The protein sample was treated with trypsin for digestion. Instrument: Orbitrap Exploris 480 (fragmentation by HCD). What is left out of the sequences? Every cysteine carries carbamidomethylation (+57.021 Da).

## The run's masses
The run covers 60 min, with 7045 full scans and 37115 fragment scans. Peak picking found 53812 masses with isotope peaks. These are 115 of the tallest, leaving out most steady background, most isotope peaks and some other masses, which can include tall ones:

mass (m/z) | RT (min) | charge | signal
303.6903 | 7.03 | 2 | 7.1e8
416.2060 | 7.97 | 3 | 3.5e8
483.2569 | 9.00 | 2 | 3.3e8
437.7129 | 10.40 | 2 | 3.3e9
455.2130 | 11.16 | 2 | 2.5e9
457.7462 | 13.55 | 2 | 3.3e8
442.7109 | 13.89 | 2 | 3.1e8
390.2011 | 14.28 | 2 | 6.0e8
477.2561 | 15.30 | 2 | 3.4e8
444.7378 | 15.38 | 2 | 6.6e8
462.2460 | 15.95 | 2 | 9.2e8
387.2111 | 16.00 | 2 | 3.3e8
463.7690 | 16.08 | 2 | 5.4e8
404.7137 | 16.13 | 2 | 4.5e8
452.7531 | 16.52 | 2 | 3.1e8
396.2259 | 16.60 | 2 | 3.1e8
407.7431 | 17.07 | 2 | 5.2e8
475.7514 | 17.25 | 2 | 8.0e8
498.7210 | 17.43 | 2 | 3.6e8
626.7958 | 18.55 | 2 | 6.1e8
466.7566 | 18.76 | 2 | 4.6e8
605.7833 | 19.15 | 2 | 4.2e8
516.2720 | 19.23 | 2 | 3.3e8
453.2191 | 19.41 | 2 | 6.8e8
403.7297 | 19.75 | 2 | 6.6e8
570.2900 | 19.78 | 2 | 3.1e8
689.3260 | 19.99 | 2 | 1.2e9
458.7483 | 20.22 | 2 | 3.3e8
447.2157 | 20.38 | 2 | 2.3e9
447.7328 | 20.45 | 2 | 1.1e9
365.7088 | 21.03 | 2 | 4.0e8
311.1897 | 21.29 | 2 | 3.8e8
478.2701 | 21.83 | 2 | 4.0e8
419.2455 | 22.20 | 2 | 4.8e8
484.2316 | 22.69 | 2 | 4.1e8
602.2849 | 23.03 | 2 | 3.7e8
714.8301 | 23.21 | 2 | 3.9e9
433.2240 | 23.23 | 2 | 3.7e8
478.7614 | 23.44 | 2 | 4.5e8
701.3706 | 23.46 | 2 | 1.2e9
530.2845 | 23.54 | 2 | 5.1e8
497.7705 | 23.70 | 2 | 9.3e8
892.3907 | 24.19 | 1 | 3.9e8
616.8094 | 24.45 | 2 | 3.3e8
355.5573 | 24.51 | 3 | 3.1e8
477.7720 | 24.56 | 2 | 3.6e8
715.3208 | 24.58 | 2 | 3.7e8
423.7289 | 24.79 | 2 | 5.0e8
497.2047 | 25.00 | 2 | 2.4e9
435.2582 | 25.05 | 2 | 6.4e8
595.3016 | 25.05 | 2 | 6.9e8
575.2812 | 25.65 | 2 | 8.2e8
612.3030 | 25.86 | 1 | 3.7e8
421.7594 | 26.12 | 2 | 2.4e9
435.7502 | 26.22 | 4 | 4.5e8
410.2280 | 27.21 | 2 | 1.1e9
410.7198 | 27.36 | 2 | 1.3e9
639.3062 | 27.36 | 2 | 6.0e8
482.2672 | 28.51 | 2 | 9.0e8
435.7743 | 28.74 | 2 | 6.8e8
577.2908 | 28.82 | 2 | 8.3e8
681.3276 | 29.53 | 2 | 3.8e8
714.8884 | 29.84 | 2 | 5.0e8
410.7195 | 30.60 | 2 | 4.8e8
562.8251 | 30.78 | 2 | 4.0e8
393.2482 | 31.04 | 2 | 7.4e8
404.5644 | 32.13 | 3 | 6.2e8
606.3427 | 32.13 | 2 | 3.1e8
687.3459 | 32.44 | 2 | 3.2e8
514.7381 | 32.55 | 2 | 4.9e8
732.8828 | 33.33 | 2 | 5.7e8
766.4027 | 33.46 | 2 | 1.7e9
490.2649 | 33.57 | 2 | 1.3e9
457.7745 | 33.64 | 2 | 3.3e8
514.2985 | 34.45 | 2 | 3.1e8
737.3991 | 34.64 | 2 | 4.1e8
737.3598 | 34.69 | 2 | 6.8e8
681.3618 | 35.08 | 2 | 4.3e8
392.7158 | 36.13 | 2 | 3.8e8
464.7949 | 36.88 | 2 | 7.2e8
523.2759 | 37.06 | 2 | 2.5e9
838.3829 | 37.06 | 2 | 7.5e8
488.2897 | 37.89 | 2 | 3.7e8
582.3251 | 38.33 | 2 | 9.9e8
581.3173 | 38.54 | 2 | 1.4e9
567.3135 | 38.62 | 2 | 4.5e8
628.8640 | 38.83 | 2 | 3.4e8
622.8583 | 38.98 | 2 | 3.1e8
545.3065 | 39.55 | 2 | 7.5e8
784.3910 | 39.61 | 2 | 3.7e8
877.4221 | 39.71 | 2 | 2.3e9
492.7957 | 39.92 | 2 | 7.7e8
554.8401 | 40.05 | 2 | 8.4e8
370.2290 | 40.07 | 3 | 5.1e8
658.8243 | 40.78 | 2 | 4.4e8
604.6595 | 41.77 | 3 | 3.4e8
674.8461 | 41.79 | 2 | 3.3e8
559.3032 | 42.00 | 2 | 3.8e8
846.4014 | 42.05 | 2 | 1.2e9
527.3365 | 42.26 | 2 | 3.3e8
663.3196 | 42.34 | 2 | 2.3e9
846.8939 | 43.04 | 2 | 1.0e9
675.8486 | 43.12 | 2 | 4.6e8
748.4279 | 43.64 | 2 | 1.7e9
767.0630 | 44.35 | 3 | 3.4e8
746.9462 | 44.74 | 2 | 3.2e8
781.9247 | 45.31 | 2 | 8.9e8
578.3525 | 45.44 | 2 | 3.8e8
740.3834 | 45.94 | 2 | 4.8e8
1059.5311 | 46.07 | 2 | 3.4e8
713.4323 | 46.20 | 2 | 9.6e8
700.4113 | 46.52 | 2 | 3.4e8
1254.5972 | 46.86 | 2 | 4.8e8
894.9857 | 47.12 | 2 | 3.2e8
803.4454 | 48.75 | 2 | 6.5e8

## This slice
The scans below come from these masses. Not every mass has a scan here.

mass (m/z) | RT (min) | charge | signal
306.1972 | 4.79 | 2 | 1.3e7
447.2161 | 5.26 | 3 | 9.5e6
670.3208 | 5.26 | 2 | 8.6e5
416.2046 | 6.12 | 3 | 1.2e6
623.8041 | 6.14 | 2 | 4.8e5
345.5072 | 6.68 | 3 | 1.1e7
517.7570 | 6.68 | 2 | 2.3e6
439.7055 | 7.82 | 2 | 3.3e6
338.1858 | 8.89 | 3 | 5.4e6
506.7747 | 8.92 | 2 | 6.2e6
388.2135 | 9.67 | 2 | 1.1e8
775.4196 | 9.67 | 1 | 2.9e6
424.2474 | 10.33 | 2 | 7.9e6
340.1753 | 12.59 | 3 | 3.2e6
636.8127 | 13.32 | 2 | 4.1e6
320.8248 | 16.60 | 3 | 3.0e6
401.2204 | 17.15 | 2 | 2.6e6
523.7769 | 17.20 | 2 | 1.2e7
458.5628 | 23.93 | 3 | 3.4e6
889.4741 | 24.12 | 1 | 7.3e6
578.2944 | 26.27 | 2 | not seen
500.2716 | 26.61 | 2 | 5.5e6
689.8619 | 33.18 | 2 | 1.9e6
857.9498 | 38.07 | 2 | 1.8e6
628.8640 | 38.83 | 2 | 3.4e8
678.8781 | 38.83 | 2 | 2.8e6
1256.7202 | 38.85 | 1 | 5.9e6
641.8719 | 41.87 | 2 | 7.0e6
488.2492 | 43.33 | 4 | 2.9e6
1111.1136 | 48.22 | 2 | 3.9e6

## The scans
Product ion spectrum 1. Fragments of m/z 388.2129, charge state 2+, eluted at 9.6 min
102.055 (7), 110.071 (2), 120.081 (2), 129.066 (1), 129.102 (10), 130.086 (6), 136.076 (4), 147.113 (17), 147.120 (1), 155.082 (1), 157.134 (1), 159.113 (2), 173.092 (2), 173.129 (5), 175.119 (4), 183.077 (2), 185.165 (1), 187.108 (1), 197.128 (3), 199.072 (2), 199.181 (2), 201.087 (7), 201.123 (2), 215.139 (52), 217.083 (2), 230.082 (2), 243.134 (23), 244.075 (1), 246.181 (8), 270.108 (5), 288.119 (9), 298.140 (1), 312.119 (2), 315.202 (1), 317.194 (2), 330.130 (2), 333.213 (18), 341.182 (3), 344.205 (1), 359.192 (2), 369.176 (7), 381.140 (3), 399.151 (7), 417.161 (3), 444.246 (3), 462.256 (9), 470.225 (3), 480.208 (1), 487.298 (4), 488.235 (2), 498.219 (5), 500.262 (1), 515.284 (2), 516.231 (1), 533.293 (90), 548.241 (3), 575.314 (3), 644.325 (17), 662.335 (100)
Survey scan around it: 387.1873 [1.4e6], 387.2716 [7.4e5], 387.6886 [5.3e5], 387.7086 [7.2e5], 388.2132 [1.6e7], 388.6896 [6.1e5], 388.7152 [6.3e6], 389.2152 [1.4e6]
Fragment annotation:
| m/z | ion |
|---|---|
| 102.055 | imm(E) |
| 129.102 | y1-H2O |
| 130.086 | y1-NH3 |
| 147.113 | y1 |
| 159.113 | int(SV-CO) |
| 173.092 | int(EA-CO) |
| 183.077 | int(EA-H2O) |
| 187.108 | int(SV) |
| 199.072 | int(ES-H2O) |
| 201.087 | int(EA) |
| 215.139 | a2 |
| 217.083 | int(ES) |
| 243.134 | b2 |
| 246.181 | y2 |
| 270.108 | int(AES-H2O) |
| 288.119 | int(AES) |
| 312.119 | int(EAE-H2O) |
| 315.202 | y3-H2O |
| 330.130 | int(EAE) |
| 333.213 | y3 |
| 417.161 | int(EAES) |
| 444.246 | y4-H2O |
| 462.256 | y4 |
| 515.284 | y5-H2O |
| 533.293 | y5 |
| 644.325 | y6-H2O |
| 662.335 | y6 |
Shortlist:
- IEAESVK (very high)

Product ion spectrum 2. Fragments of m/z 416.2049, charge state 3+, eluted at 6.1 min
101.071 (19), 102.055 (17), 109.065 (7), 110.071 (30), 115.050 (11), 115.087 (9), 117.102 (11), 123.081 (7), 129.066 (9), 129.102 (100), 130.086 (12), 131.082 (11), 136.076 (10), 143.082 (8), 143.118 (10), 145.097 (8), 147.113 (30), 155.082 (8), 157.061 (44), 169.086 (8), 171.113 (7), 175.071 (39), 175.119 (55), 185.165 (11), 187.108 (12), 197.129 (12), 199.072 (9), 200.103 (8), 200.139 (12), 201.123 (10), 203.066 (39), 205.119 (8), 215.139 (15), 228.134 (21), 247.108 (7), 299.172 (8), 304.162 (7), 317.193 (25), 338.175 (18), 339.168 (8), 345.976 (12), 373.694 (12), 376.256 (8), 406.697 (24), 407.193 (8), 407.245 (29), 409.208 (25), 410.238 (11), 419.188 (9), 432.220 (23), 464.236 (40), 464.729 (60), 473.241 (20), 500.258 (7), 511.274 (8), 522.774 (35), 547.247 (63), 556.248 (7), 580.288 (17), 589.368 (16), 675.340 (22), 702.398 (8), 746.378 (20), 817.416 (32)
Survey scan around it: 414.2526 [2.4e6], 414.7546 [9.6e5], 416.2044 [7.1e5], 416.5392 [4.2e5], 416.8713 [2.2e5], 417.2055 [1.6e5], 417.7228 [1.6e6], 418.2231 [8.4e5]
Fragment annotation:
| m/z | ion |
|---|---|
| 101.071 | imm(Q) |
| 115.087 | int(AA-CO) |
| 143.082 | int(AA) |
| 175.071 | a2 |
| 175.119 | y1 |
| 200.103 | int(QA) |
| 200.139 | int(AK) |
| 203.066 | b2 |
| 228.134 | int(VQ) |
| 299.172 | int(VQA) |
| 317.193 | y3 |
| 338.175 | y6++ |
| 373.694 | y7++ |
| 409.208 | y8++ |
| 432.220 | y4 |
| 464.236 | y9-H2O++ |
| 464.729 | y9-NH3++ |
| 473.241 | y9++ |
| 522.774 | y10++ |
| 547.247 | y5 |
| 580.288 | y11++ |
| 675.340 | y6 |
| 746.378 | y7 |
| 817.416 | y8 |
Shortlist:
- SDVQAAKDDAAR (very high)

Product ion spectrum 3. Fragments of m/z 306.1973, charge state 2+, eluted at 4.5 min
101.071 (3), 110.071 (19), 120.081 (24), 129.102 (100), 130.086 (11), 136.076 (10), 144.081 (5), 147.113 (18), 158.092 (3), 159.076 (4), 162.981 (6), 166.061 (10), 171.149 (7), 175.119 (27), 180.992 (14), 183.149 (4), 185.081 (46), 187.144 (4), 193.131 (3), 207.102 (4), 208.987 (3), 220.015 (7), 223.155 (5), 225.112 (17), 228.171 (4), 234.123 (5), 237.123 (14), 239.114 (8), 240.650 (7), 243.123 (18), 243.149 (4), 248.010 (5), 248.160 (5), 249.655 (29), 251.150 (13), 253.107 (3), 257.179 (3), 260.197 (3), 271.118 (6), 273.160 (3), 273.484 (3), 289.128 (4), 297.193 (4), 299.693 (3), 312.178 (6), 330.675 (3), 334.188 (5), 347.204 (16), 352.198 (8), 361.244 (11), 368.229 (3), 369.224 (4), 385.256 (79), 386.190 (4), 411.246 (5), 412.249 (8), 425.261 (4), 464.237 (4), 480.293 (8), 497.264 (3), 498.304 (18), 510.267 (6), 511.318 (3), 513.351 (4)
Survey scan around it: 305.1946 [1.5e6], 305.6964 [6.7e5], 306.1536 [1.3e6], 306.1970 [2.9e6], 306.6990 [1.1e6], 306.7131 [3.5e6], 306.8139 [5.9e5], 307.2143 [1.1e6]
Fragment annotation: none
Shortlist: no confident match

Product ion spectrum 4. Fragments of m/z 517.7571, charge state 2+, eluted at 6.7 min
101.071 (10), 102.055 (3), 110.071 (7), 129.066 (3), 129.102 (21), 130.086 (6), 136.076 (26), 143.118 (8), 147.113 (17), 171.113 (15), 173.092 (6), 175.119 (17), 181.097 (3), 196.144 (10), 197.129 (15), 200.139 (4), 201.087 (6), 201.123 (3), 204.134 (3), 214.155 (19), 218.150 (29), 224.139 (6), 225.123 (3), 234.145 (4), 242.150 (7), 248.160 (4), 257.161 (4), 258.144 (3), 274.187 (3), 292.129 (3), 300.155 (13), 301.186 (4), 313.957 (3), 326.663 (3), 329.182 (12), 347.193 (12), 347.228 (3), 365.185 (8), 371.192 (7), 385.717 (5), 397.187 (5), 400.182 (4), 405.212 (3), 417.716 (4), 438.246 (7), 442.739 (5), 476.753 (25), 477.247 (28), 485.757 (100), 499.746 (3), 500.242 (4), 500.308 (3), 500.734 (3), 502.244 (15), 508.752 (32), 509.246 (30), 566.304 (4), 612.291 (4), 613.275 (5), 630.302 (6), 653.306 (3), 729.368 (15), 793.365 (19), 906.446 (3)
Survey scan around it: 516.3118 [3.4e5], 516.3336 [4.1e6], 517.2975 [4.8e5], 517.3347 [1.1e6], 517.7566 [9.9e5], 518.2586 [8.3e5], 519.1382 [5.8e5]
Fragment annotation:
| m/z | ion |
|---|---|
| 101.071 | a1 |
| 110.071 | imm(H) |
| 129.102 | y1-H2O |
| 130.086 | y1-NH3 |
| 136.076 | imm(Y) |
| 147.113 | y1 |
| 200.139 | y2-H2O |
| 201.123 | y2-NH3 |
| 214.155 | a2 |
| 218.150 | y2 |
| 224.139 | b2-H2O |
| 225.123 | b2-NH3 |
| 242.150 | b2 |
| 292.129 | int(YQ) |
| 301.186 | y3-CH4SO |
| 326.663 | b5-H2O++ |
| 365.185 | y3 |
| 397.187 | y6++ |
| 400.182 | b6-H2O++ |
| 405.212 | b3 |
| 438.246 | y4-CH4SO |
| 485.757 | precursor-CH4SO++ |
| 502.244 | y4 |
| 508.752 | precursor-H2O++ |
| 509.246 | precursor-NH3++ |
| 566.304 | y5-CH4SO |
| 613.275 | y5-NH3 |
| 630.302 | y5 |
| 653.306 | b5-NH3 |
| 729.368 | y6-CH4SO |
| 793.365 | y6 |
| 906.446 | y7 |
Shortlist:
- QLYQHM(+15.99)AK (very high)

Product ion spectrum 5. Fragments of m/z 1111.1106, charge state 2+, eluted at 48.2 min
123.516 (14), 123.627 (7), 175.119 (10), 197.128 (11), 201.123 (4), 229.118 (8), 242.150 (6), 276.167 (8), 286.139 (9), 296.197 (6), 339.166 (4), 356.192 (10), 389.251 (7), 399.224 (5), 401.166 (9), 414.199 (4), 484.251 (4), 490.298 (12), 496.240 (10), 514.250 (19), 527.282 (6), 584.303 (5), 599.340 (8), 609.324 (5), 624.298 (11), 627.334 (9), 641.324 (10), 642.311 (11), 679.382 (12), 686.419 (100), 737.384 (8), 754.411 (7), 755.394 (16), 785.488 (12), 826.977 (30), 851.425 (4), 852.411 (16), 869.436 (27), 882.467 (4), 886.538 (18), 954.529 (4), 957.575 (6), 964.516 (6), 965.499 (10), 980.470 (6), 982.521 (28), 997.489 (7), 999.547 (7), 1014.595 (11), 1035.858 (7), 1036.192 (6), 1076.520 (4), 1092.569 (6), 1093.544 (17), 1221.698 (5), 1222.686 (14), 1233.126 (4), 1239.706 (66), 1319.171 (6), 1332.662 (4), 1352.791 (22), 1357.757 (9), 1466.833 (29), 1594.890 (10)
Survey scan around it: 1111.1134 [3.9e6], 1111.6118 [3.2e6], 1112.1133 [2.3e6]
Fragment annotation:
| m/z | ion |
|---|---|
| 175.119 | y1 |
| 197.128 | int(VP) |
| 201.123 | a2 |
| 229.118 | b2 |
| 242.150 | int(LQ) |
| 276.167 | y2 |
| 286.139 | int(DIG) |
| 296.197 | int(VPV) |
| 356.192 | int(LQN) |
| 389.251 | y3 |
| 399.224 | b4 |
| 401.166 | int(DIGD) |
| 414.199 | int(GDLQ) |
| 484.251 | int(QNLQ) |
| 490.298 | y4 |
| 496.240 | b5-H2O |
| 514.250 | b5 |
| 599.340 | a6 |
| 609.324 | b6-H2O |
| 627.334 | b6 |
| 686.419 | y6 |
| 737.384 | b7-H2O |
| 755.394 | b7 |
| 785.488 | y7 |
| 851.425 | b8-H2O |
| 852.411 | b8-NH3 |
| 869.436 | b8 |
| 886.538 | y8 |
| 954.529 | a9 |
| 957.575 | y9 |
| 964.516 | b9-H2O |
| 965.499 | b9-NH3 |
| 982.521 | b9 |
| 1014.595 | y10 |
| 1092.569 | b10-H2O |
| 1093.544 | b10-NH3 |
| 1221.698 | y12-H2O |
| 1222.686 | y12-NH3 |
| 1239.706 | y12 |
| 1352.791 | y13 |
| 1466.833 | y14 |
| 1594.890 | y15 |
Shortlist:
- IDIGDLQNLQPGATVPVTLTR (very high)

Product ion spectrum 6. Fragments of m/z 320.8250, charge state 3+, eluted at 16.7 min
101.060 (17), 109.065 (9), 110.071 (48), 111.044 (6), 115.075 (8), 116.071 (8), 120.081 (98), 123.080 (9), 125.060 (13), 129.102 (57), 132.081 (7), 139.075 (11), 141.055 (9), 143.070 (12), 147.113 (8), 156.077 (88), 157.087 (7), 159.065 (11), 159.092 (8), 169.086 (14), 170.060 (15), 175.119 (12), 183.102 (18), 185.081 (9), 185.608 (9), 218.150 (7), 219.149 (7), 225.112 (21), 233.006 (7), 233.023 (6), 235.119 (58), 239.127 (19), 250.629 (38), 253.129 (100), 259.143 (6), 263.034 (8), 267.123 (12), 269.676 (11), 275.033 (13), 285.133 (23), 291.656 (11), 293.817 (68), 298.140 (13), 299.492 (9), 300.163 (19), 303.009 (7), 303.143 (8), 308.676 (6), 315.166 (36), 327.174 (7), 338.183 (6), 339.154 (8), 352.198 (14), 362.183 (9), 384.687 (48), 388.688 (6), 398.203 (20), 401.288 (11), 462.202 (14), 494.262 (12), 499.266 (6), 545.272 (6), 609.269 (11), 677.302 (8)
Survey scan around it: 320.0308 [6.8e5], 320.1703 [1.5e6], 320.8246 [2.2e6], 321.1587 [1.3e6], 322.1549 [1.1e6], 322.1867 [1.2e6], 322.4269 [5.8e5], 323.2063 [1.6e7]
Fragment annotation: none
Shortlist: not identified

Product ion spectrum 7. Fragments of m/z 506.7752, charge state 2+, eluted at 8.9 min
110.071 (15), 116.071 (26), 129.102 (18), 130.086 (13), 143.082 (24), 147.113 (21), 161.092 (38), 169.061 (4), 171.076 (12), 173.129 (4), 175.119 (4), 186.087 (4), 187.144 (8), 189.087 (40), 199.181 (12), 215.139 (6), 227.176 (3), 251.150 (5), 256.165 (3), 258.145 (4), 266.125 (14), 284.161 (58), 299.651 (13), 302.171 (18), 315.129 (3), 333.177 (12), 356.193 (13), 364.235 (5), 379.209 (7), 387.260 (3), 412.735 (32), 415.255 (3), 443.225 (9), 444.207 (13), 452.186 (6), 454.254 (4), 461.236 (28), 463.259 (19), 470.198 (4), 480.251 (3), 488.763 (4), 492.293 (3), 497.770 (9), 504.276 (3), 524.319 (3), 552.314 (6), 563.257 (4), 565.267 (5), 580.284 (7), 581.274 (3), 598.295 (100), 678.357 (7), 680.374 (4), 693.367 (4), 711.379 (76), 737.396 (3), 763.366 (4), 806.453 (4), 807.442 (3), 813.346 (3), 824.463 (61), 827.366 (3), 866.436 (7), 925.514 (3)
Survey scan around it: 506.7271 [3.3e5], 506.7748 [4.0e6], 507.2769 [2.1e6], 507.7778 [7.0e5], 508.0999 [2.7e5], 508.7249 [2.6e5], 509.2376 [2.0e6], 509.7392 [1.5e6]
Fragment annotation:
| m/z | ion |
|---|---|
| 110.071 | imm(H) |
| 129.102 | y1-H2O |
| 130.086 | y1-NH3 |
| 147.113 | y1 |
| 161.092 | a2 |
| 171.076 | b2-H2O |
| 186.087 | int(QG) |
| 187.144 | int(TL-CO) |
| 189.087 | b2 |
| 199.181 | int(LI-CO) |
| 215.139 | int(TL) |
| 227.176 | int(LI) |
| 251.150 | int(IH) |
| 258.145 | y2-H2O |
| 266.125 | int(HQ) |
| 284.161 | b3-H2O |
| 299.651 | y5++ |
| 302.171 | b3 |
| 315.129 | int(QGE) |
| 333.177 | y3 |
| 356.193 | y6++ |
| 364.235 | int(LIH) |
| 379.209 | int(IHQ) |
| 387.260 | a4 |
| 412.735 | y7++ |
| 415.255 | b4 |
| 443.225 | y4-H2O |
| 444.207 | y4-NH3 |
| 452.186 | int(HQGE) |
| 454.254 | y8-H2O++ |
| 461.236 | y4 |
| 463.259 | y8++ |
| 492.293 | int(LIHQ) |
| 497.770 | precursor-H2O++ |
| 524.319 | a5 |
| 552.314 | b5 |
| 580.284 | y5-H2O |
| 581.274 | y5-NH3 |
| 598.295 | y5 |
| 680.374 | b6 |
| 693.367 | y6-H2O |
| 711.379 | y6 |
| 737.396 | b7 |
| 806.453 | y7-H2O |
| 807.442 | y7-NH3 |
| 824.463 | y7 |
| 866.436 | b8 |
| 925.514 | y8 |
Shortlist:
- STLIHQGEK (very high)

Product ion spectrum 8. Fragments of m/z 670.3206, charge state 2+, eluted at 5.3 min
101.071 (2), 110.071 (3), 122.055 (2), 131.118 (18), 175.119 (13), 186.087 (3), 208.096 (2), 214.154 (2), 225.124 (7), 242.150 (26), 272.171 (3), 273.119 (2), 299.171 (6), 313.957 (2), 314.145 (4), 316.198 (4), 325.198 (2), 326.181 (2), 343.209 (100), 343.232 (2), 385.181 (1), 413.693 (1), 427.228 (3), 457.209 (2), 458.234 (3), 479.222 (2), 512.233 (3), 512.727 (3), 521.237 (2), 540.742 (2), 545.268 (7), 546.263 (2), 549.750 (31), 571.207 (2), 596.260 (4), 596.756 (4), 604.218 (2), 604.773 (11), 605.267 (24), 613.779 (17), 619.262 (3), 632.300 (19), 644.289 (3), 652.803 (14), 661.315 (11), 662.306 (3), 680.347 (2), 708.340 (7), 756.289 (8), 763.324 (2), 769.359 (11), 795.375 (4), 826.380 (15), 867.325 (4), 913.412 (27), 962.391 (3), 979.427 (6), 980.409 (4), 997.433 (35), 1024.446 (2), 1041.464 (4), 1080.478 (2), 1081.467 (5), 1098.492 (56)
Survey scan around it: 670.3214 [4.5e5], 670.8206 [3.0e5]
Fragment annotation:
| m/z | ion |
|---|---|
| 101.071 | imm(Q) |
| 110.071 | imm(H) |
| 175.119 | y1 |
| 186.087 | int(QG) |
| 214.154 | a2 |
| 225.124 | b2-NH3 |
| 242.150 | b2 |
| 273.119 | int(GQS) |
| 299.171 | b3 |
| 314.145 | int(QGQ) |
| 325.198 | y3-H2O |
| 326.181 | y3-NH3 |
| 343.209 | y3 |
| 385.181 | y7++ |
| 413.693 | y8++ |
| 427.228 | b4 |
| 457.209 | y9++ |
| 458.234 | y4 |
| 512.233 | y10-H2O++ |
| 512.727 | y10-NH3++ |
| 521.237 | y10++ |
| 540.742 | y11-H2O++ |
| 545.268 | y5 |
| 549.750 | y11++ |
| 604.773 | y12-H2O++ |
| 605.267 | y12-NH3++ |
| 613.779 | y12++ |
| 632.300 | y6 |
| 661.315 | precursor-H2O++ |
| 680.347 | a7 |
| 708.340 | b7 |
| 769.359 | y7 |
| 795.375 | b8 |
| 826.380 | y8 |
| 913.412 | y9 |
| 979.427 | b10-H2O |
| 980.409 | b10-NH3 |
| 997.433 | b10 |
| 1024.446 | y10-NH3 |
| 1041.464 | y10 |
| 1080.478 | y11-H2O |
| 1081.467 | y11-NH3 |
| 1098.492 | y11 |
Shortlist:
- IQGQSGHSSDPAR (very high)

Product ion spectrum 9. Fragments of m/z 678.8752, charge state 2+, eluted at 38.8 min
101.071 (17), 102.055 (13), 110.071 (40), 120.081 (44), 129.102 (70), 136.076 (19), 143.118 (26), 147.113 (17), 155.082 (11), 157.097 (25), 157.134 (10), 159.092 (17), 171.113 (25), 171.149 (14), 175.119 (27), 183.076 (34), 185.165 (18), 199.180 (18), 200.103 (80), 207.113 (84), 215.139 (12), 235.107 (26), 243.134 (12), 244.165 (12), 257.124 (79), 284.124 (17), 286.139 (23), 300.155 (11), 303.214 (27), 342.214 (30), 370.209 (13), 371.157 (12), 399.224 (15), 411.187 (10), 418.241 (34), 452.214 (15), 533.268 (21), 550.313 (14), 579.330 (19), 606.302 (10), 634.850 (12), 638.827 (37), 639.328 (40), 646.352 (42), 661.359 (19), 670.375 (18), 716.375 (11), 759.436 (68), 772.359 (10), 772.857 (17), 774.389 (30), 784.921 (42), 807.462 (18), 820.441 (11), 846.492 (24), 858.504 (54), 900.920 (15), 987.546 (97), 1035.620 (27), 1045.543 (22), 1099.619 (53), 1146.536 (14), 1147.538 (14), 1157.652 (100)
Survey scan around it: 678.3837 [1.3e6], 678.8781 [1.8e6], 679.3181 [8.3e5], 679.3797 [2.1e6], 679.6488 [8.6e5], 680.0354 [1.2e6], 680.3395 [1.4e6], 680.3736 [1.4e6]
Fragment annotation:
| m/z | ion |
|---|---|
| 101.071 | imm(Q) |
| 102.055 | imm(E) |
| 129.102 | y1-H2O |
| 143.118 | int(GI-CO) |
| 147.113 | y1 |
| 171.113 | int(GI) |
| 183.076 | b2-NH3 |
| 200.103 | b2 |
| 215.139 | int(IE-CO) |
| 243.134 | int(IE) |
| 257.124 | b3 |
| 300.155 | int(GIE) |
| 303.214 | y2 |
| 342.214 | a4 |
| 370.209 | b4 |
| 399.224 | int(GIEV) |
| 418.241 | y3 |
| 533.268 | y4 |
| 579.330 | y10++ |
| 634.850 | y11-NH3++ |
| 646.352 | y5 |
| 759.436 | y6 |
| 807.462 | b8-NH3 |
| 858.504 | y7 |
| 987.546 | y8 |
| 1157.652 | y10 |
Shortlist:
- AQGIEVLLDDRK (very high)

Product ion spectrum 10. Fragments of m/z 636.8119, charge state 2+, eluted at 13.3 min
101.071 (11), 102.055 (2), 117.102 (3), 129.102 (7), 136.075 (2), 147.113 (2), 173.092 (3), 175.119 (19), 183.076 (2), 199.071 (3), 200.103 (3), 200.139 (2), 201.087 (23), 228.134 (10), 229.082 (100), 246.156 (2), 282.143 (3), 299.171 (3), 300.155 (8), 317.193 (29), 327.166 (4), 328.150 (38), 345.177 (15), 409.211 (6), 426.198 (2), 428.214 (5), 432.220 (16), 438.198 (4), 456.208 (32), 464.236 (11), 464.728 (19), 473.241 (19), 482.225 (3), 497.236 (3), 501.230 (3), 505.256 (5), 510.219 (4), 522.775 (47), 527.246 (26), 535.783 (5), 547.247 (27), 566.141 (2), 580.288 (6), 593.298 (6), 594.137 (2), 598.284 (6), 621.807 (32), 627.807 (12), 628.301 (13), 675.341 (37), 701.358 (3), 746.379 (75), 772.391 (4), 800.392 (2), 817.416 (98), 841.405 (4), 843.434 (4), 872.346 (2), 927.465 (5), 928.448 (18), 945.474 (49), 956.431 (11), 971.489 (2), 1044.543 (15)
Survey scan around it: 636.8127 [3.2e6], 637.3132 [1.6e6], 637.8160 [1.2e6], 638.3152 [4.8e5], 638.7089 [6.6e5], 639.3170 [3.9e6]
Relative to scan 2, the neutral mass is about 26.02 Da heavier. Recurring here: scan 2's y5, y6, y7, y8, y8++, y9++, y10++ and y11++. Moved by the same mass: scan 2's b2 to 229.082.
Fragment annotation:
| m/z | ion |
|---|---|
| 101.071 | imm(Q) |
| 175.119 | y1 |
| 200.103 | int(QA) |
| 200.139 | int(AK) |
| 201.087 | a2 |
| 228.134 | int(VQ) |
| 229.082 | b2 |
| 246.156 | y2 |
| 299.171 | int(VQA) |
| 300.155 | a3 |
| 317.193 | y3 |
| 328.150 | b3 |
| 409.211 | y8++ |
| 428.214 | a4 |
| 432.220 | y4 |
| 438.198 | b4-H2O |
| 456.208 | b4 |
| 464.236 | y9-H2O++ |
| 464.728 | y9-NH3++ |
| 473.241 | y9++ |
| 510.219 | b5-NH3 |
| 522.775 | y10++ |
| 527.246 | b5 |
| 547.247 | y5 |
| 580.288 | y11++ |
| 598.284 | b6 |
| 627.807 | precursor-H2O++ |
| 628.301 | precursor-NH3++ |
| 675.341 | y6 |
| 746.379 | y7 |
| 800.392 | y8-NH3 |
| 817.416 | y8 |
| 841.405 | b8 |
| 927.465 | y9-H2O |
| 928.448 | y9-NH3 |
| 945.474 | y9 |
| 956.431 | b9 |
| 1044.543 | y10 |
Shortlist:
- (+26.02)-SDVQAAKDDAAR (moderate)

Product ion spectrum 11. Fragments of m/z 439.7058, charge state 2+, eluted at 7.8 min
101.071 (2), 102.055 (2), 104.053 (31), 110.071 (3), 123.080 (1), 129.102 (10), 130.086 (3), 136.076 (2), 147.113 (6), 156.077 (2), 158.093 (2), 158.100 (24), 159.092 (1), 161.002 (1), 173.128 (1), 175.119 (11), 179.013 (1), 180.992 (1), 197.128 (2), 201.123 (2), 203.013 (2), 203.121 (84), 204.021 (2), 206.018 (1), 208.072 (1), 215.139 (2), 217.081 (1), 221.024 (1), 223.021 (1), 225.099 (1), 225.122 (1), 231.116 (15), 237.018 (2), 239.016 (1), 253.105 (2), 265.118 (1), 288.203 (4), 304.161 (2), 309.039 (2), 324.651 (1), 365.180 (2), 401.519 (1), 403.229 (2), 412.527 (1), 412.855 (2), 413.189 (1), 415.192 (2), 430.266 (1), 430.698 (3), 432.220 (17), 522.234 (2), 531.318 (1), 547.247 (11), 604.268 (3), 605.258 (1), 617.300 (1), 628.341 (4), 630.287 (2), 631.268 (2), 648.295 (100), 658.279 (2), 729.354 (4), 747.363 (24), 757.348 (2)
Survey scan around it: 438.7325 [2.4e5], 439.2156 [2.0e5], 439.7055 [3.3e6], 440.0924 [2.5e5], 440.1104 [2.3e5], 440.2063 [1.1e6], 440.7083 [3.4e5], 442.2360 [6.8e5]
Fragment annotation:
| m/z | ion |
|---|---|
| 101.071 | imm(Q) |
| 102.055 | imm(E) |
| 104.053 | imm(M) |
| 158.093 | y1-NH3 |
| 173.128 | int(VT-CO) |
| 175.119 | y1 |
| 201.123 | int(VT) |
| 203.121 | a2 |
| 217.081 | int(TD) |
| 231.116 | b2 |
| 304.161 | y2 |
| 324.651 | y5++ |
| 365.180 | y6-H2O++ |
| 415.192 | y3-NH3 |
| 430.698 | precursor-H2O++ |
| 432.220 | y3 |
| 547.247 | y4 |
| 630.287 | y5-H2O |
| 631.268 | y5-NH3 |
| 648.295 | y5 |
| 729.354 | y6-H2O |
| 747.363 | y6 |
Shortlist:
- MVTDQER (very high)

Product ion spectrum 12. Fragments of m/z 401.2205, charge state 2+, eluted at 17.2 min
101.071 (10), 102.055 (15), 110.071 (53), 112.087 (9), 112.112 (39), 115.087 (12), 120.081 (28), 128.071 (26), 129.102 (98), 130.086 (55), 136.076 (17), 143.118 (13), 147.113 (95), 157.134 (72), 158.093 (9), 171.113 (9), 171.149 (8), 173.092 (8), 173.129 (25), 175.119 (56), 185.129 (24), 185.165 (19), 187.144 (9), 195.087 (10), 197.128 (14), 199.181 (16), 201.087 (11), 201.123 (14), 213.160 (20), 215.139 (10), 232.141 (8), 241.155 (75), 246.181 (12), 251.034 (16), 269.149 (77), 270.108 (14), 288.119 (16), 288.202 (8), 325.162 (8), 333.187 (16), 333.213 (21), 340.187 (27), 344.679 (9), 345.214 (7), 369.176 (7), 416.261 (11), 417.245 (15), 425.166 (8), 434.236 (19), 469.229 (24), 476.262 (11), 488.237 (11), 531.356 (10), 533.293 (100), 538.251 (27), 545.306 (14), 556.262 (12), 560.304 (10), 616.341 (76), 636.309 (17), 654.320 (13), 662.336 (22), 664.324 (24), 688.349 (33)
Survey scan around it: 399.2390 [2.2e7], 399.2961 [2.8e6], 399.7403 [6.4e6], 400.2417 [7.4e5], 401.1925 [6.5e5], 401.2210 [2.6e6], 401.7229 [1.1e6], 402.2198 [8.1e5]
Relative to scan 1, the neutral mass is about 26.02 Da heavier. The peaks in common include scan 1's y1, y2, y3, y5 and y6. Shifted by that mass: that scan's b2 to 269.149.
Fragment annotation:
| m/z | ion |
|---|---|
| 102.055 | imm(E) |
| 112.112 | a1 |
| 129.102 | y1-H2O |
| 130.086 | y1-NH3 |
| 147.113 | y1 |
| 241.155 | a2 |
| 246.181 | y2 |
| 269.149 | b2 |
| 270.108 | int(AES-H2O) |
| 288.119 | int(AES) |
| 333.213 | y3 |
| 340.187 | b3 |
| 469.229 | b4 |
| 533.293 | y5 |
| 538.251 | b5-H2O |
| 556.262 | b5 |
| 662.336 | y6 |
Shortlist:
- (+26.02)-IEAESVK (high)

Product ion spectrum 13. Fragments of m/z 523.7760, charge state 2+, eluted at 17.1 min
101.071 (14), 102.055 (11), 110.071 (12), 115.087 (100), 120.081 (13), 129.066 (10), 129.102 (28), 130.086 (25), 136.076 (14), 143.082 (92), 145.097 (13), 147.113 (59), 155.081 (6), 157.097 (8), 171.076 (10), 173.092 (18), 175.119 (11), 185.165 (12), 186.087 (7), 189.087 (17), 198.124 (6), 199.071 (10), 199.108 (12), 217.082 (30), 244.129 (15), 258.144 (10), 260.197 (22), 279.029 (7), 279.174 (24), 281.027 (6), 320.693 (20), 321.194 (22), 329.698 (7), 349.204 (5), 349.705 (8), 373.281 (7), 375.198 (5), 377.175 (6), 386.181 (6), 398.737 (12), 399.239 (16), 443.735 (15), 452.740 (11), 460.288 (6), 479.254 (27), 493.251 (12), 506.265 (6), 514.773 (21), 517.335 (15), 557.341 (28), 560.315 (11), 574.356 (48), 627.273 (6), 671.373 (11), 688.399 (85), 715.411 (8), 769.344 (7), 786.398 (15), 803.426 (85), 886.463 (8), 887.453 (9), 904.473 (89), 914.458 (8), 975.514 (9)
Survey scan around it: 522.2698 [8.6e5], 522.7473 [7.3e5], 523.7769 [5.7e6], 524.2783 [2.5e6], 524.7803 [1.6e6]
Fragment annotation:
| m/z | ion |
|---|---|
| 115.087 | a2 |
| 129.102 | y1-H2O |
| 130.086 | y1-NH3 |
| 143.082 | b2 |
| 145.097 | int(AT-CO) |
| 147.113 | y1 |
| 155.081 | int(AT-H2O) |
| 173.092 | int(AT) |
| 189.087 | int(TD-CO) |
| 199.071 | int(TD-H2O) |
| 217.082 | int(TD) |
| 244.129 | b3 |
| 258.144 | int(GSL) |
| 260.197 | y2 |
| 373.281 | y3 |
| 443.735 | y9-H2O++ |
| 452.740 | y9++ |
| 479.254 | y10-H2O++ |
| 514.773 | precursor-H2O++ |
| 517.335 | y5 |
| 574.356 | y6 |
| 671.373 | y7-NH3 |
| 688.399 | y7 |
| 769.344 | b9-H2O |
| 786.398 | y8-NH3 |
| 803.426 | y8 |
| 886.463 | y9-H2O |
| 887.453 | y9-NH3 |
| 904.473 | y9 |
| 975.514 | y10 |
Shortlist:
- AATDNGGSLIK (very high)

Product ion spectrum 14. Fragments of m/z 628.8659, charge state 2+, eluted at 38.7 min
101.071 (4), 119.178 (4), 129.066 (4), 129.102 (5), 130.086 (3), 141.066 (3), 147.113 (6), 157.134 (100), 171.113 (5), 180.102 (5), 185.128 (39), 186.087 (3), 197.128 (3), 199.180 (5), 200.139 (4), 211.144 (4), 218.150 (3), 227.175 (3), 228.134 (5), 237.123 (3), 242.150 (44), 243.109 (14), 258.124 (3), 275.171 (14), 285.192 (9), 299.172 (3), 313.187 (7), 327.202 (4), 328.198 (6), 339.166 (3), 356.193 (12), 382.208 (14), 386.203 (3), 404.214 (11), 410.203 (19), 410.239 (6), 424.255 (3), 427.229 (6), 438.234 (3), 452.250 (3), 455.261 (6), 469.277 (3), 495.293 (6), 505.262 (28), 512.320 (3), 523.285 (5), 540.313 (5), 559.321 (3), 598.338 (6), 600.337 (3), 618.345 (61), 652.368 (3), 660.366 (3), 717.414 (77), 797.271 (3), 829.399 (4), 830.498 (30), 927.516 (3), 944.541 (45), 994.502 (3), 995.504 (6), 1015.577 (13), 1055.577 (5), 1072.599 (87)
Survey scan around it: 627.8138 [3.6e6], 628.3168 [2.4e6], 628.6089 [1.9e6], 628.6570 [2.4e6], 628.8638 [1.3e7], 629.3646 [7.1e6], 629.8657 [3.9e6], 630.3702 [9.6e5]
Fragment annotation:
| m/z | ion |
|---|---|
| 101.071 | int(GA-CO) |
| 129.066 | int(GA) |
| 129.102 | y1-H2O |
| 130.086 | y1-NH3 |
| 147.113 | y1 |
| 157.134 | a2 |
| 171.113 | int(LG) |
| 185.128 | b2 |
| 186.087 | int(AN) |
| 200.139 | y2-H2O |
| 218.150 | y2 |
| 228.134 | int(NL) |
| 242.150 | b3 |
| 243.109 | int(GAN) |
| 275.171 | y3 |
| 285.192 | a4 |
| 299.172 | int(ANL) |
| 313.187 | b4 |
| 327.202 | int(NLV) |
| 356.193 | int(LGAN) |
| 386.203 | y4-H2O |
| 404.214 | y4 |
| 410.203 | b5-NH3 |
| 427.229 | b5 |
| 505.262 | y5 |
| 512.320 | a6 |
| 523.285 | b6-NH3 |
| 540.313 | b6 |
| 600.337 | y6-H2O |
| 618.345 | y6 |
| 717.414 | y7 |
| 830.498 | y8 |
| 927.516 | y9-NH3 |
| 944.541 | y9 |
| 1015.577 | y10 |
| 1055.577 | y11-NH3 |
| 1072.599 | y11 |
Shortlist:
- ALGANLVLTEGAK (very high)

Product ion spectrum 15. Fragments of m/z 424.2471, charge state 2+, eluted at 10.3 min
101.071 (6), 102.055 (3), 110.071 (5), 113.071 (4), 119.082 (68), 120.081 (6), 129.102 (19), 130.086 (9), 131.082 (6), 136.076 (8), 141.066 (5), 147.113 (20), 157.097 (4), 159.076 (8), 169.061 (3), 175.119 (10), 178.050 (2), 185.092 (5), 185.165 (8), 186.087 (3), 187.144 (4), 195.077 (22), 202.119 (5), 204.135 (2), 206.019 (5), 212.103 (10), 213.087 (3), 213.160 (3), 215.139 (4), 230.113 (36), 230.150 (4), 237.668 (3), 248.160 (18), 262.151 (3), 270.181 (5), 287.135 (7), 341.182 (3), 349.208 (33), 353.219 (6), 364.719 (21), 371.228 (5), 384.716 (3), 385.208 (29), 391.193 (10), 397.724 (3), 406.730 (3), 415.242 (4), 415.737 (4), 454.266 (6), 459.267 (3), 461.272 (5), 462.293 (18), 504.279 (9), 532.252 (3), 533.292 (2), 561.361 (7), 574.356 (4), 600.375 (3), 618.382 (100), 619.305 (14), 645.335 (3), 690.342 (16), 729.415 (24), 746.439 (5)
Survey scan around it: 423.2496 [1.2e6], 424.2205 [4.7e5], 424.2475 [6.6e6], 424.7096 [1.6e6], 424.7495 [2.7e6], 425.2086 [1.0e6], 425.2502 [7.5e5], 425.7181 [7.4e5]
Fragment annotation:
| m/z | ion |
|---|---|
| 101.071 | imm(Q) |
| 129.102 | y1-H2O |
| 130.086 | y1-NH3 |
| 147.113 | y1 |
| 157.097 | int(GV) |
| 185.165 | int(VI-CO) |
| 186.087 | int(QG) |
| 187.144 | int(IT-CO) |
| 202.119 | a2 |
| 212.103 | b2-H2O |
| 213.087 | b2-NH3 |
| 213.160 | int(VI) |
| 215.139 | int(IT) |
| 230.113 | b2 |
| 230.150 | y2-H2O |
| 248.160 | y2 |
| 270.181 | int(GVI) |
| 287.135 | b3 |
| 349.208 | y3 |
| 364.719 | y7-H2O++ |
| 371.228 | int(GVIT) |
| 415.242 | precursor-H2O++ |
| 415.737 | precursor-NH3++ |
| 462.293 | y4 |
| 561.361 | y5 |
| 600.375 | y6-H2O |
| 618.382 | y6 |
| 729.415 | y7-NH3 |
| 746.439 | y7 |
Shortlist:
- TQGVITTK (very high)

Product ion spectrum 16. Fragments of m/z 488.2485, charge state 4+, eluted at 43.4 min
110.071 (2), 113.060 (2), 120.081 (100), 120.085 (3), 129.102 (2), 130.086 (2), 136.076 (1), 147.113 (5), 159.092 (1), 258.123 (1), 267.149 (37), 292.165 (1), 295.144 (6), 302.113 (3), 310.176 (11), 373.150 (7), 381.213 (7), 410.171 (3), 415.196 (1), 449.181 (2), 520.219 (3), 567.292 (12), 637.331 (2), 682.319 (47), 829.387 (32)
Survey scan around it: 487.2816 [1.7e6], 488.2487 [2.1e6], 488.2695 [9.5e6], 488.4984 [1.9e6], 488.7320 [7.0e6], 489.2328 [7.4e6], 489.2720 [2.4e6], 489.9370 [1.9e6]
Fragment annotation: none
Shortlist: not identified

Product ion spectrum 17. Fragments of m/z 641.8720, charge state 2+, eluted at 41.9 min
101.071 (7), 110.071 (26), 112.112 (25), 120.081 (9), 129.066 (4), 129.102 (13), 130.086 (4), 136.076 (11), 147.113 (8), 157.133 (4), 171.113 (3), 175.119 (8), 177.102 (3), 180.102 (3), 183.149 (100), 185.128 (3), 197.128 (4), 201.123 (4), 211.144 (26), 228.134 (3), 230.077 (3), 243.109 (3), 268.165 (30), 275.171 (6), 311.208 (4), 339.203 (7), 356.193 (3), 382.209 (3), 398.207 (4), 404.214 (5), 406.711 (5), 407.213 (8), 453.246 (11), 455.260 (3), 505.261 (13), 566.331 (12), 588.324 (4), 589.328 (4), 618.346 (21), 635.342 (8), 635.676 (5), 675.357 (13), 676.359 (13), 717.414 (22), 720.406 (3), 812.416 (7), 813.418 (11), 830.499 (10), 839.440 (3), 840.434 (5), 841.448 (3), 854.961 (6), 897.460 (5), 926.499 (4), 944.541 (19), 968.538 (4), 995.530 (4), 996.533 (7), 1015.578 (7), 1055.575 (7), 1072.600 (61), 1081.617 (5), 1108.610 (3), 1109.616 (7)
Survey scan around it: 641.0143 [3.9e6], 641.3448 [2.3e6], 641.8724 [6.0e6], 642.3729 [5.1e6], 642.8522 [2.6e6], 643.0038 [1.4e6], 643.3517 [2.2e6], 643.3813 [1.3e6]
Against scan 14, this peptide measures about 26.01 Da heavier. The peaks in common include that scan's y4, y5, y6, y7, y8, y9, y10 and y11. Shifted by that mass: that scan's b2 to 211.144, b3 to 268.165, b4 to 339.203, b5 to 453.246, b6 to 566.331.
Fragment annotation:
| m/z | ion |
|---|---|
| 101.071 | int(GA-CO) |
| 129.066 | int(GA) |
| 129.102 | y1-H2O |
| 130.086 | y1-NH3 |
| 147.113 | y1 |
| 171.113 | int(LG) |
| 183.149 | a2 |
| 201.123 | y2-NH3 |
| 211.144 | b2 |
| 228.134 | int(NL) |
| 243.109 | int(GAN) |
| 268.165 | b3 |
| 275.171 | y3 |
| 311.208 | a4 |
| 339.203 | b4 |
| 356.193 | int(LGAN) |
| 404.214 | y4 |
| 453.246 | b5 |
| 505.261 | y5 |
| 566.331 | b6 |
| 618.346 | y6 |
| 717.414 | y7 |
| 830.499 | y8 |
| 944.541 | y9 |
| 1015.578 | y10 |
| 1055.575 | y11-NH3 |
| 1072.600 | y11 |
Shortlist:
- (+26.02)-ALGANLVLTEGAK (moderate)

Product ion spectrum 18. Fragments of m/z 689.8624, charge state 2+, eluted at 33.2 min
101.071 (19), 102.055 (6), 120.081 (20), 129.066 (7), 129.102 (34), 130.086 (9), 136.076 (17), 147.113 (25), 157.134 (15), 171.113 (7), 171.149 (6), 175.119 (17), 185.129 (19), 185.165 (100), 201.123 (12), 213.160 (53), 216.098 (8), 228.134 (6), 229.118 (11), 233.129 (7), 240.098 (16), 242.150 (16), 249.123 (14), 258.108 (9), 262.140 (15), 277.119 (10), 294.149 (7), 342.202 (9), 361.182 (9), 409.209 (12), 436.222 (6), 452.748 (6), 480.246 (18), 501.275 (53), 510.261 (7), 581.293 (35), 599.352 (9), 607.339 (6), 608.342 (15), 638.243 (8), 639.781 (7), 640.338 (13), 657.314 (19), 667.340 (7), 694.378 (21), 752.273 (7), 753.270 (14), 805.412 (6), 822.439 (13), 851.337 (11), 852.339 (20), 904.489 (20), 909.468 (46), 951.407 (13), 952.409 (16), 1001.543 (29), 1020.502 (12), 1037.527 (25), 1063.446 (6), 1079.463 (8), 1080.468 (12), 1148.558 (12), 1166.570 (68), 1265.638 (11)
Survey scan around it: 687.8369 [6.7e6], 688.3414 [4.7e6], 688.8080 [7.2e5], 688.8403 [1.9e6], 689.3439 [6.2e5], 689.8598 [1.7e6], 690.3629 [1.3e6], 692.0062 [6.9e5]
Fragment annotation:
| m/z | ion |
|---|---|
| 101.071 | imm(Q) |
| 102.055 | imm(E) |
| 120.081 | imm(F) |
| 129.102 | y1-H2O |
| 130.086 | y1-NH3 |
| 147.113 | y1 |
| 185.165 | a2 |
| 201.123 | int(VE-CO) |
| 213.160 | b2 |
| 216.098 | int(QS) |
| 229.118 | int(VE) |
| 240.098 | int(EQ-H2O) |
| 242.150 | int(QI) |
| 258.108 | int(EQ) |
| 262.140 | y2 |
| 342.202 | b3 |
| 409.209 | y3 |
| 480.246 | y4 |
| 510.261 | y9-H2O++ |
| 581.293 | y5 |
| 667.340 | b6-H2O |
| 694.378 | y6 |
| 805.412 | y7-NH3 |
| 822.439 | y7 |
| 909.468 | y8 |
| 1020.502 | y9-NH3 |
| 1037.527 | y9 |
| 1148.558 | y10-H2O |
| 1166.570 | y10 |
| 1265.638 | y11 |
Shortlist:
- IVEQSQITAFDK (very high)

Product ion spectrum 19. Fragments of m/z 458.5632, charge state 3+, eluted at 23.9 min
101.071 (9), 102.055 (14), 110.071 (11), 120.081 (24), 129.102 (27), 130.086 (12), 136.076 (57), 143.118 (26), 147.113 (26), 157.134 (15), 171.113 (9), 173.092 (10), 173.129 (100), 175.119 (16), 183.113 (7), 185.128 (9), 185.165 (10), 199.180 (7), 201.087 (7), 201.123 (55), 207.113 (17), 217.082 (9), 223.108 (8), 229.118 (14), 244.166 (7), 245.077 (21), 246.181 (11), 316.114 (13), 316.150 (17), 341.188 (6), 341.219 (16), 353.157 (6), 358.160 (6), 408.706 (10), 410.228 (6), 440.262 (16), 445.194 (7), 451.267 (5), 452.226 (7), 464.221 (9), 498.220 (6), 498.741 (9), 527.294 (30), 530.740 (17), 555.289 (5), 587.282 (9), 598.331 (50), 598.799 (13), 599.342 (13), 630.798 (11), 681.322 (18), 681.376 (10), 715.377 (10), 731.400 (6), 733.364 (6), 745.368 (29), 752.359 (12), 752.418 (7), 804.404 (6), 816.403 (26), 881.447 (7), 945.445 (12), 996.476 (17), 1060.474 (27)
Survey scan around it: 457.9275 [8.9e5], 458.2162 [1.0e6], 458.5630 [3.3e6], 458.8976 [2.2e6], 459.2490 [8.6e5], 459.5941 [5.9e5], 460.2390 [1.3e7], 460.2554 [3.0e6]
Fragment annotation:
| m/z | ion |
|---|---|
| 102.055 | imm(E) |
| 110.071 | imm(H) |
| 129.102 | y1-H2O |
| 130.086 | y1-NH3 |
| 147.113 | y1 |
| 173.092 | int(EA-CO) |
| 173.129 | a2 |
| 183.113 | b2-H2O |
| 201.087 | int(EA) |
| 201.123 | b2 |
| 217.082 | int(DE-CO) |
| 229.118 | int(LD) |
| 245.077 | int(DE) |
| 246.181 | y2 |
| 316.114 | int(DEA) |
| 316.150 | int(SLD) |
| 353.157 | int(ASGH) |
| 358.160 | int(LDE) |
| 408.706 | y8++ |
| 440.262 | y4 |
| 445.194 | int(SLDE) |
| 464.221 | y9-H2O++ |
| 498.741 | y10-CH4SO++ |
| 527.294 | y5 |
| 530.740 | y10++ |
| 587.282 | y11++ |
| 598.331 | y6 |
| 598.799 | y12-CH4SO++ |
| 630.798 | y12++ |
| 745.368 | y7 |
| 816.403 | y8 |
| 881.447 | y9-CH4SO |
| 945.445 | y9 |
| 996.476 | y10-CH4SO |
| 1060.474 | y10 |
Shortlist:
- ISLDEAM(+15.99)ASGHVK (very high)

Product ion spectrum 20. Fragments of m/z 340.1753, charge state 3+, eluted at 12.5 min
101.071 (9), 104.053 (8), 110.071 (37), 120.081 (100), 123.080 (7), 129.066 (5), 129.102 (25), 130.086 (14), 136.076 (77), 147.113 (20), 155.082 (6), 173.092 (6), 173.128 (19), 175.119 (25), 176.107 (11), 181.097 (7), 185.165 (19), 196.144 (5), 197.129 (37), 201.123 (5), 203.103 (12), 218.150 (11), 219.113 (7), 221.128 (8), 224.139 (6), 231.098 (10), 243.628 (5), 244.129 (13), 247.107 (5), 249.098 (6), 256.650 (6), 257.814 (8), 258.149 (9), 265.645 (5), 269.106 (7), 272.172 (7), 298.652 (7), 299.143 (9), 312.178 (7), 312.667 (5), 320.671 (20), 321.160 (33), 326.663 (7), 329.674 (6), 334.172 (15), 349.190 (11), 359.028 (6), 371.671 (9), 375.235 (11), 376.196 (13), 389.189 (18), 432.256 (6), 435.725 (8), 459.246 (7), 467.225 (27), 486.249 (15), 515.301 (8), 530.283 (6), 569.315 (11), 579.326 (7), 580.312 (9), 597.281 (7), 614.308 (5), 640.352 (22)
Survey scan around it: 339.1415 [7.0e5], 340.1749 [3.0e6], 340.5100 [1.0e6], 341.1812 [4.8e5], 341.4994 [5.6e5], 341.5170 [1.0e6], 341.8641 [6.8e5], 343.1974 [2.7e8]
Relative to scan 4, this peptide measures about 16.00 Da lighter. The peaks in common include that scan's y1 and y2. Shifted by that mass, divided by the ion's charge: that scan's y3 to 349.190, y4 to 486.249, y5 to 614.308, y6++ to 389.189.
Fragment annotation:
| m/z | ion |
|---|---|
| 101.071 | a1 |
| 104.053 | imm(M) |
| 110.071 | imm(H) |
| 129.102 | y1-H2O |
| 130.086 | y1-NH3 |
| 136.076 | imm(Y) |
| 147.113 | y1 |
| 201.123 | y2-NH3 |
| 218.150 | y2 |
| 224.139 | b2-H2O |
| 243.628 | y4++ |
| 299.143 | y5-NH3++ |
| 326.663 | b5-H2O++ |
| 334.172 | precursor-H2O+++ |
| 349.190 | y3 |
| 389.189 | y6++ |
| 486.249 | y4 |
| 597.281 | y5-NH3 |
| 614.308 | y5 |
Shortlist:
- QLYQHMAK (very high)

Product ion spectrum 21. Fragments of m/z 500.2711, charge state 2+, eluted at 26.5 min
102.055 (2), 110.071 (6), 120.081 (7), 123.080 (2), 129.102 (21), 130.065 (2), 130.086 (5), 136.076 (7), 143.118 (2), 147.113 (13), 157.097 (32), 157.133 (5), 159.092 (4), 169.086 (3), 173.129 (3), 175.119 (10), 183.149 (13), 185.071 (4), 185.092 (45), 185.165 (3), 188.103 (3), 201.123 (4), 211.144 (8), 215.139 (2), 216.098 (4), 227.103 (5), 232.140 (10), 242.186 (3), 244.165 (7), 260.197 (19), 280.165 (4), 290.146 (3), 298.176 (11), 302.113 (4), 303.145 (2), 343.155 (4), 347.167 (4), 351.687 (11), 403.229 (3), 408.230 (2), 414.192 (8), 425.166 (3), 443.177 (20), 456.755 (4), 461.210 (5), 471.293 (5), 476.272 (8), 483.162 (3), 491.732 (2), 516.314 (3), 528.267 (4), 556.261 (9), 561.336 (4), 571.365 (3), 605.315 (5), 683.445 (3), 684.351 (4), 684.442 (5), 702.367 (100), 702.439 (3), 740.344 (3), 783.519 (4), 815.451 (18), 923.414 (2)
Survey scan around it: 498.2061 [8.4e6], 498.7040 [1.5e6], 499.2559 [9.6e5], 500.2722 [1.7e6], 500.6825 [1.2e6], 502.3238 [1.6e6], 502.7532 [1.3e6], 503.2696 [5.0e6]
Fragment annotation:
| m/z | ion |
|---|---|
| 102.055 | imm(E) |
| 129.102 | y1-H2O |
| 130.086 | y1-NH3 |
| 147.113 | y1 |
| 157.097 | a2 |
| 183.149 | int(PL-CO) |
| 185.092 | b2 |
| 211.144 | int(PL) |
| 227.103 | int(PE) |
| 242.186 | y2-H2O |
| 260.197 | y2 |
| 280.165 | b3-H2O |
| 298.176 | b3 |
| 351.687 | y6++ |
| 408.230 | y7++ |
| 443.177 | int(PETD) |
| 456.755 | y8++ |
| 476.272 | y4 |
| 556.261 | int(PETDL) |
| 605.315 | y5 |
| 684.351 | y6-H2O |
| 702.367 | y6 |
| 740.344 | b7 |
| 815.451 | y7 |
Shortlist:
- SPLPETDLK (very high)

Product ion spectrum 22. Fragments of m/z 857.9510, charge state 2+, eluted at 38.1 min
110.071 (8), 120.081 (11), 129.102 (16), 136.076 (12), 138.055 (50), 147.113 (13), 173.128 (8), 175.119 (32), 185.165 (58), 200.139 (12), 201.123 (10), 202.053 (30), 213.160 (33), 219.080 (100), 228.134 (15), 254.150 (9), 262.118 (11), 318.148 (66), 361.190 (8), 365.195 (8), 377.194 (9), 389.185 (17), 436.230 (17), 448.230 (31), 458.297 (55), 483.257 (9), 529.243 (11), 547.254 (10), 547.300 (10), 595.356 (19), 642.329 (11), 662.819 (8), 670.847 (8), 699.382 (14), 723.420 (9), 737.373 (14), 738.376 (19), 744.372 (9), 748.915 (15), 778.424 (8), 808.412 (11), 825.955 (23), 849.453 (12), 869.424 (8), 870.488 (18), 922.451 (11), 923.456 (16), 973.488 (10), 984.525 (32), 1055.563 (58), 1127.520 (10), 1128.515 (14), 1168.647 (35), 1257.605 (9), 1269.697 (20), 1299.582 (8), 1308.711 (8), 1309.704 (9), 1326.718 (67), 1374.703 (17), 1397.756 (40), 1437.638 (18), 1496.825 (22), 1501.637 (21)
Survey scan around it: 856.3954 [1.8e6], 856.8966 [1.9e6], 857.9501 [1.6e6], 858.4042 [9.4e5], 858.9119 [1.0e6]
Fragment annotation:
| m/z | ion |
|---|---|
| 110.071 | imm(H) |
| 120.081 | imm(F) |
| 129.102 | y1-H2O |
| 147.113 | y1 |
| 219.080 | b2 |
| 228.134 | int(VAG) |
| 254.150 | b3-CH4SO |
| 262.118 | int(NF) |
| 318.148 | b3 |
| 361.190 | a4 |
| 389.185 | b4 |
| 458.297 | y4 |
| 483.257 | b6-CH4SO |
| 529.243 | b6-H2O |
| 547.254 | b6 |
| 595.356 | y5 |
| 642.329 | b7-H2O |
| 699.382 | y13++ |
| 723.420 | y6 |
| 748.915 | y14++ |
| 825.955 | precursor-CH4SO++ |
| 870.488 | y7 |
| 984.525 | y8 |
| 1055.563 | y9 |
| 1168.647 | y10 |
| 1257.605 | b12 |
| 1269.697 | y11 |
| 1308.711 | y12-H2O |
| 1309.704 | y12-H2O 13C |
| 1326.718 | y12 |
| 1397.756 | y13 |
| 1496.825 | y14 |
Shortlist:
- AM(+15.99)VAGTLANFQHPTLK (very high)

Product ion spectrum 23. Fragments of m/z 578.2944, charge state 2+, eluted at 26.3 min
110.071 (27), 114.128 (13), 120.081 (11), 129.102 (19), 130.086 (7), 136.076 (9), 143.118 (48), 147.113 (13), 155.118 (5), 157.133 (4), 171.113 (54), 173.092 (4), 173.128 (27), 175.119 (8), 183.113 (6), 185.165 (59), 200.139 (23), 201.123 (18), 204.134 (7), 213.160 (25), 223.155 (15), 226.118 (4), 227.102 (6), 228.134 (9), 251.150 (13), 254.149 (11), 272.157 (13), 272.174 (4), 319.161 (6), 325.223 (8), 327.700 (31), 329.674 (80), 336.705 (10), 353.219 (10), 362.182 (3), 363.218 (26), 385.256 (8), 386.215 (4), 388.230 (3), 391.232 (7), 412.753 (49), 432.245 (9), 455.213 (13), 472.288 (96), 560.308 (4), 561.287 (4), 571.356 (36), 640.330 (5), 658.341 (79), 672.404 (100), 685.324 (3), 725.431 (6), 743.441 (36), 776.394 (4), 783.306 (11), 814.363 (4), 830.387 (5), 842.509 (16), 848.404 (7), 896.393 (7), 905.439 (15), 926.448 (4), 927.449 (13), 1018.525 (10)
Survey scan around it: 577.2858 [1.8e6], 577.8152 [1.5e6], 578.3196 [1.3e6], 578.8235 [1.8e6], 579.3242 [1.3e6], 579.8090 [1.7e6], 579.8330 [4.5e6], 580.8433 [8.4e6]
Fragment annotation:
| m/z | ion |
|---|---|
| 110.071 | imm(H) |
| 129.102 | y1-H2O |
| 130.086 | y1-NH3 |
| 147.113 | y1 |
| 223.155 | a2 |
| 251.150 | b2 |
| 362.182 | b3-H2O |
| 776.394 | y7 |
| 783.306 | b7 |
| 896.393 | b8 |
| 905.439 | y8 |
| 1018.525 | y9 |
Shortlist:
- HLEAGCDLLK (high)

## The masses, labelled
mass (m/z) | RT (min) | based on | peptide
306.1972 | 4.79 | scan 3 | no label
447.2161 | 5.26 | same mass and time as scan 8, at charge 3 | IQGQSGHSSDPAR
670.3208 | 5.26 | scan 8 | IQGQSGHSSDPAR
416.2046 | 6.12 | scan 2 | SDVQAAKDDAAR
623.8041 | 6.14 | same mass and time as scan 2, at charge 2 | SDVQAAKDDAAR
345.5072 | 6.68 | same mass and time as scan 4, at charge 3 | QLYQHM(+15.99)AK
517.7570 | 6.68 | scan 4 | QLYQHM(+15.99)AK
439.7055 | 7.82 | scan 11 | MVTDQER
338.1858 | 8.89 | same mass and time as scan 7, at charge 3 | STLIHQGEK
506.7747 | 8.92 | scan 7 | STLIHQGEK
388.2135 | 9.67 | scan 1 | IEAESVK
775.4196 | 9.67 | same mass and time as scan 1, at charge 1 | IEAESVK
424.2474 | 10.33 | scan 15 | TQGVITTK
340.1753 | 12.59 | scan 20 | QLYQHMAK
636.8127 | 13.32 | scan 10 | (+26.02)-SDVQAAKDDAAR (uncertain)
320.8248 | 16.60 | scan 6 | no label
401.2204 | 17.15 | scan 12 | (+26.02)-IEAESVK
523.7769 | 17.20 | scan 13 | AATDNGGSLIK
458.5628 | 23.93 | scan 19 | ISLDEAM(+15.99)ASGHVK
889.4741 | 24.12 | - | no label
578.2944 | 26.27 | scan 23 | HLEAGCDLLK
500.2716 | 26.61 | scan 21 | SPLPETDLK
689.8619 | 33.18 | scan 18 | IVEQSQITAFDK
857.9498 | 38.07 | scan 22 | AM(+15.99)VAGTLANFQHPTLK
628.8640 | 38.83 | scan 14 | ALGANLVLTEGAK
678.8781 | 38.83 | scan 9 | AQGIEVLLDDRK
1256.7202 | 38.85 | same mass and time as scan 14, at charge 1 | ALGANLVLTEGAK
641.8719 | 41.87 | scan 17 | (+26.02)-ALGANLVLTEGAK (uncertain)
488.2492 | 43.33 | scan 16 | no label
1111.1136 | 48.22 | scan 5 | IDIGDLQNLQPGATVPVTLTR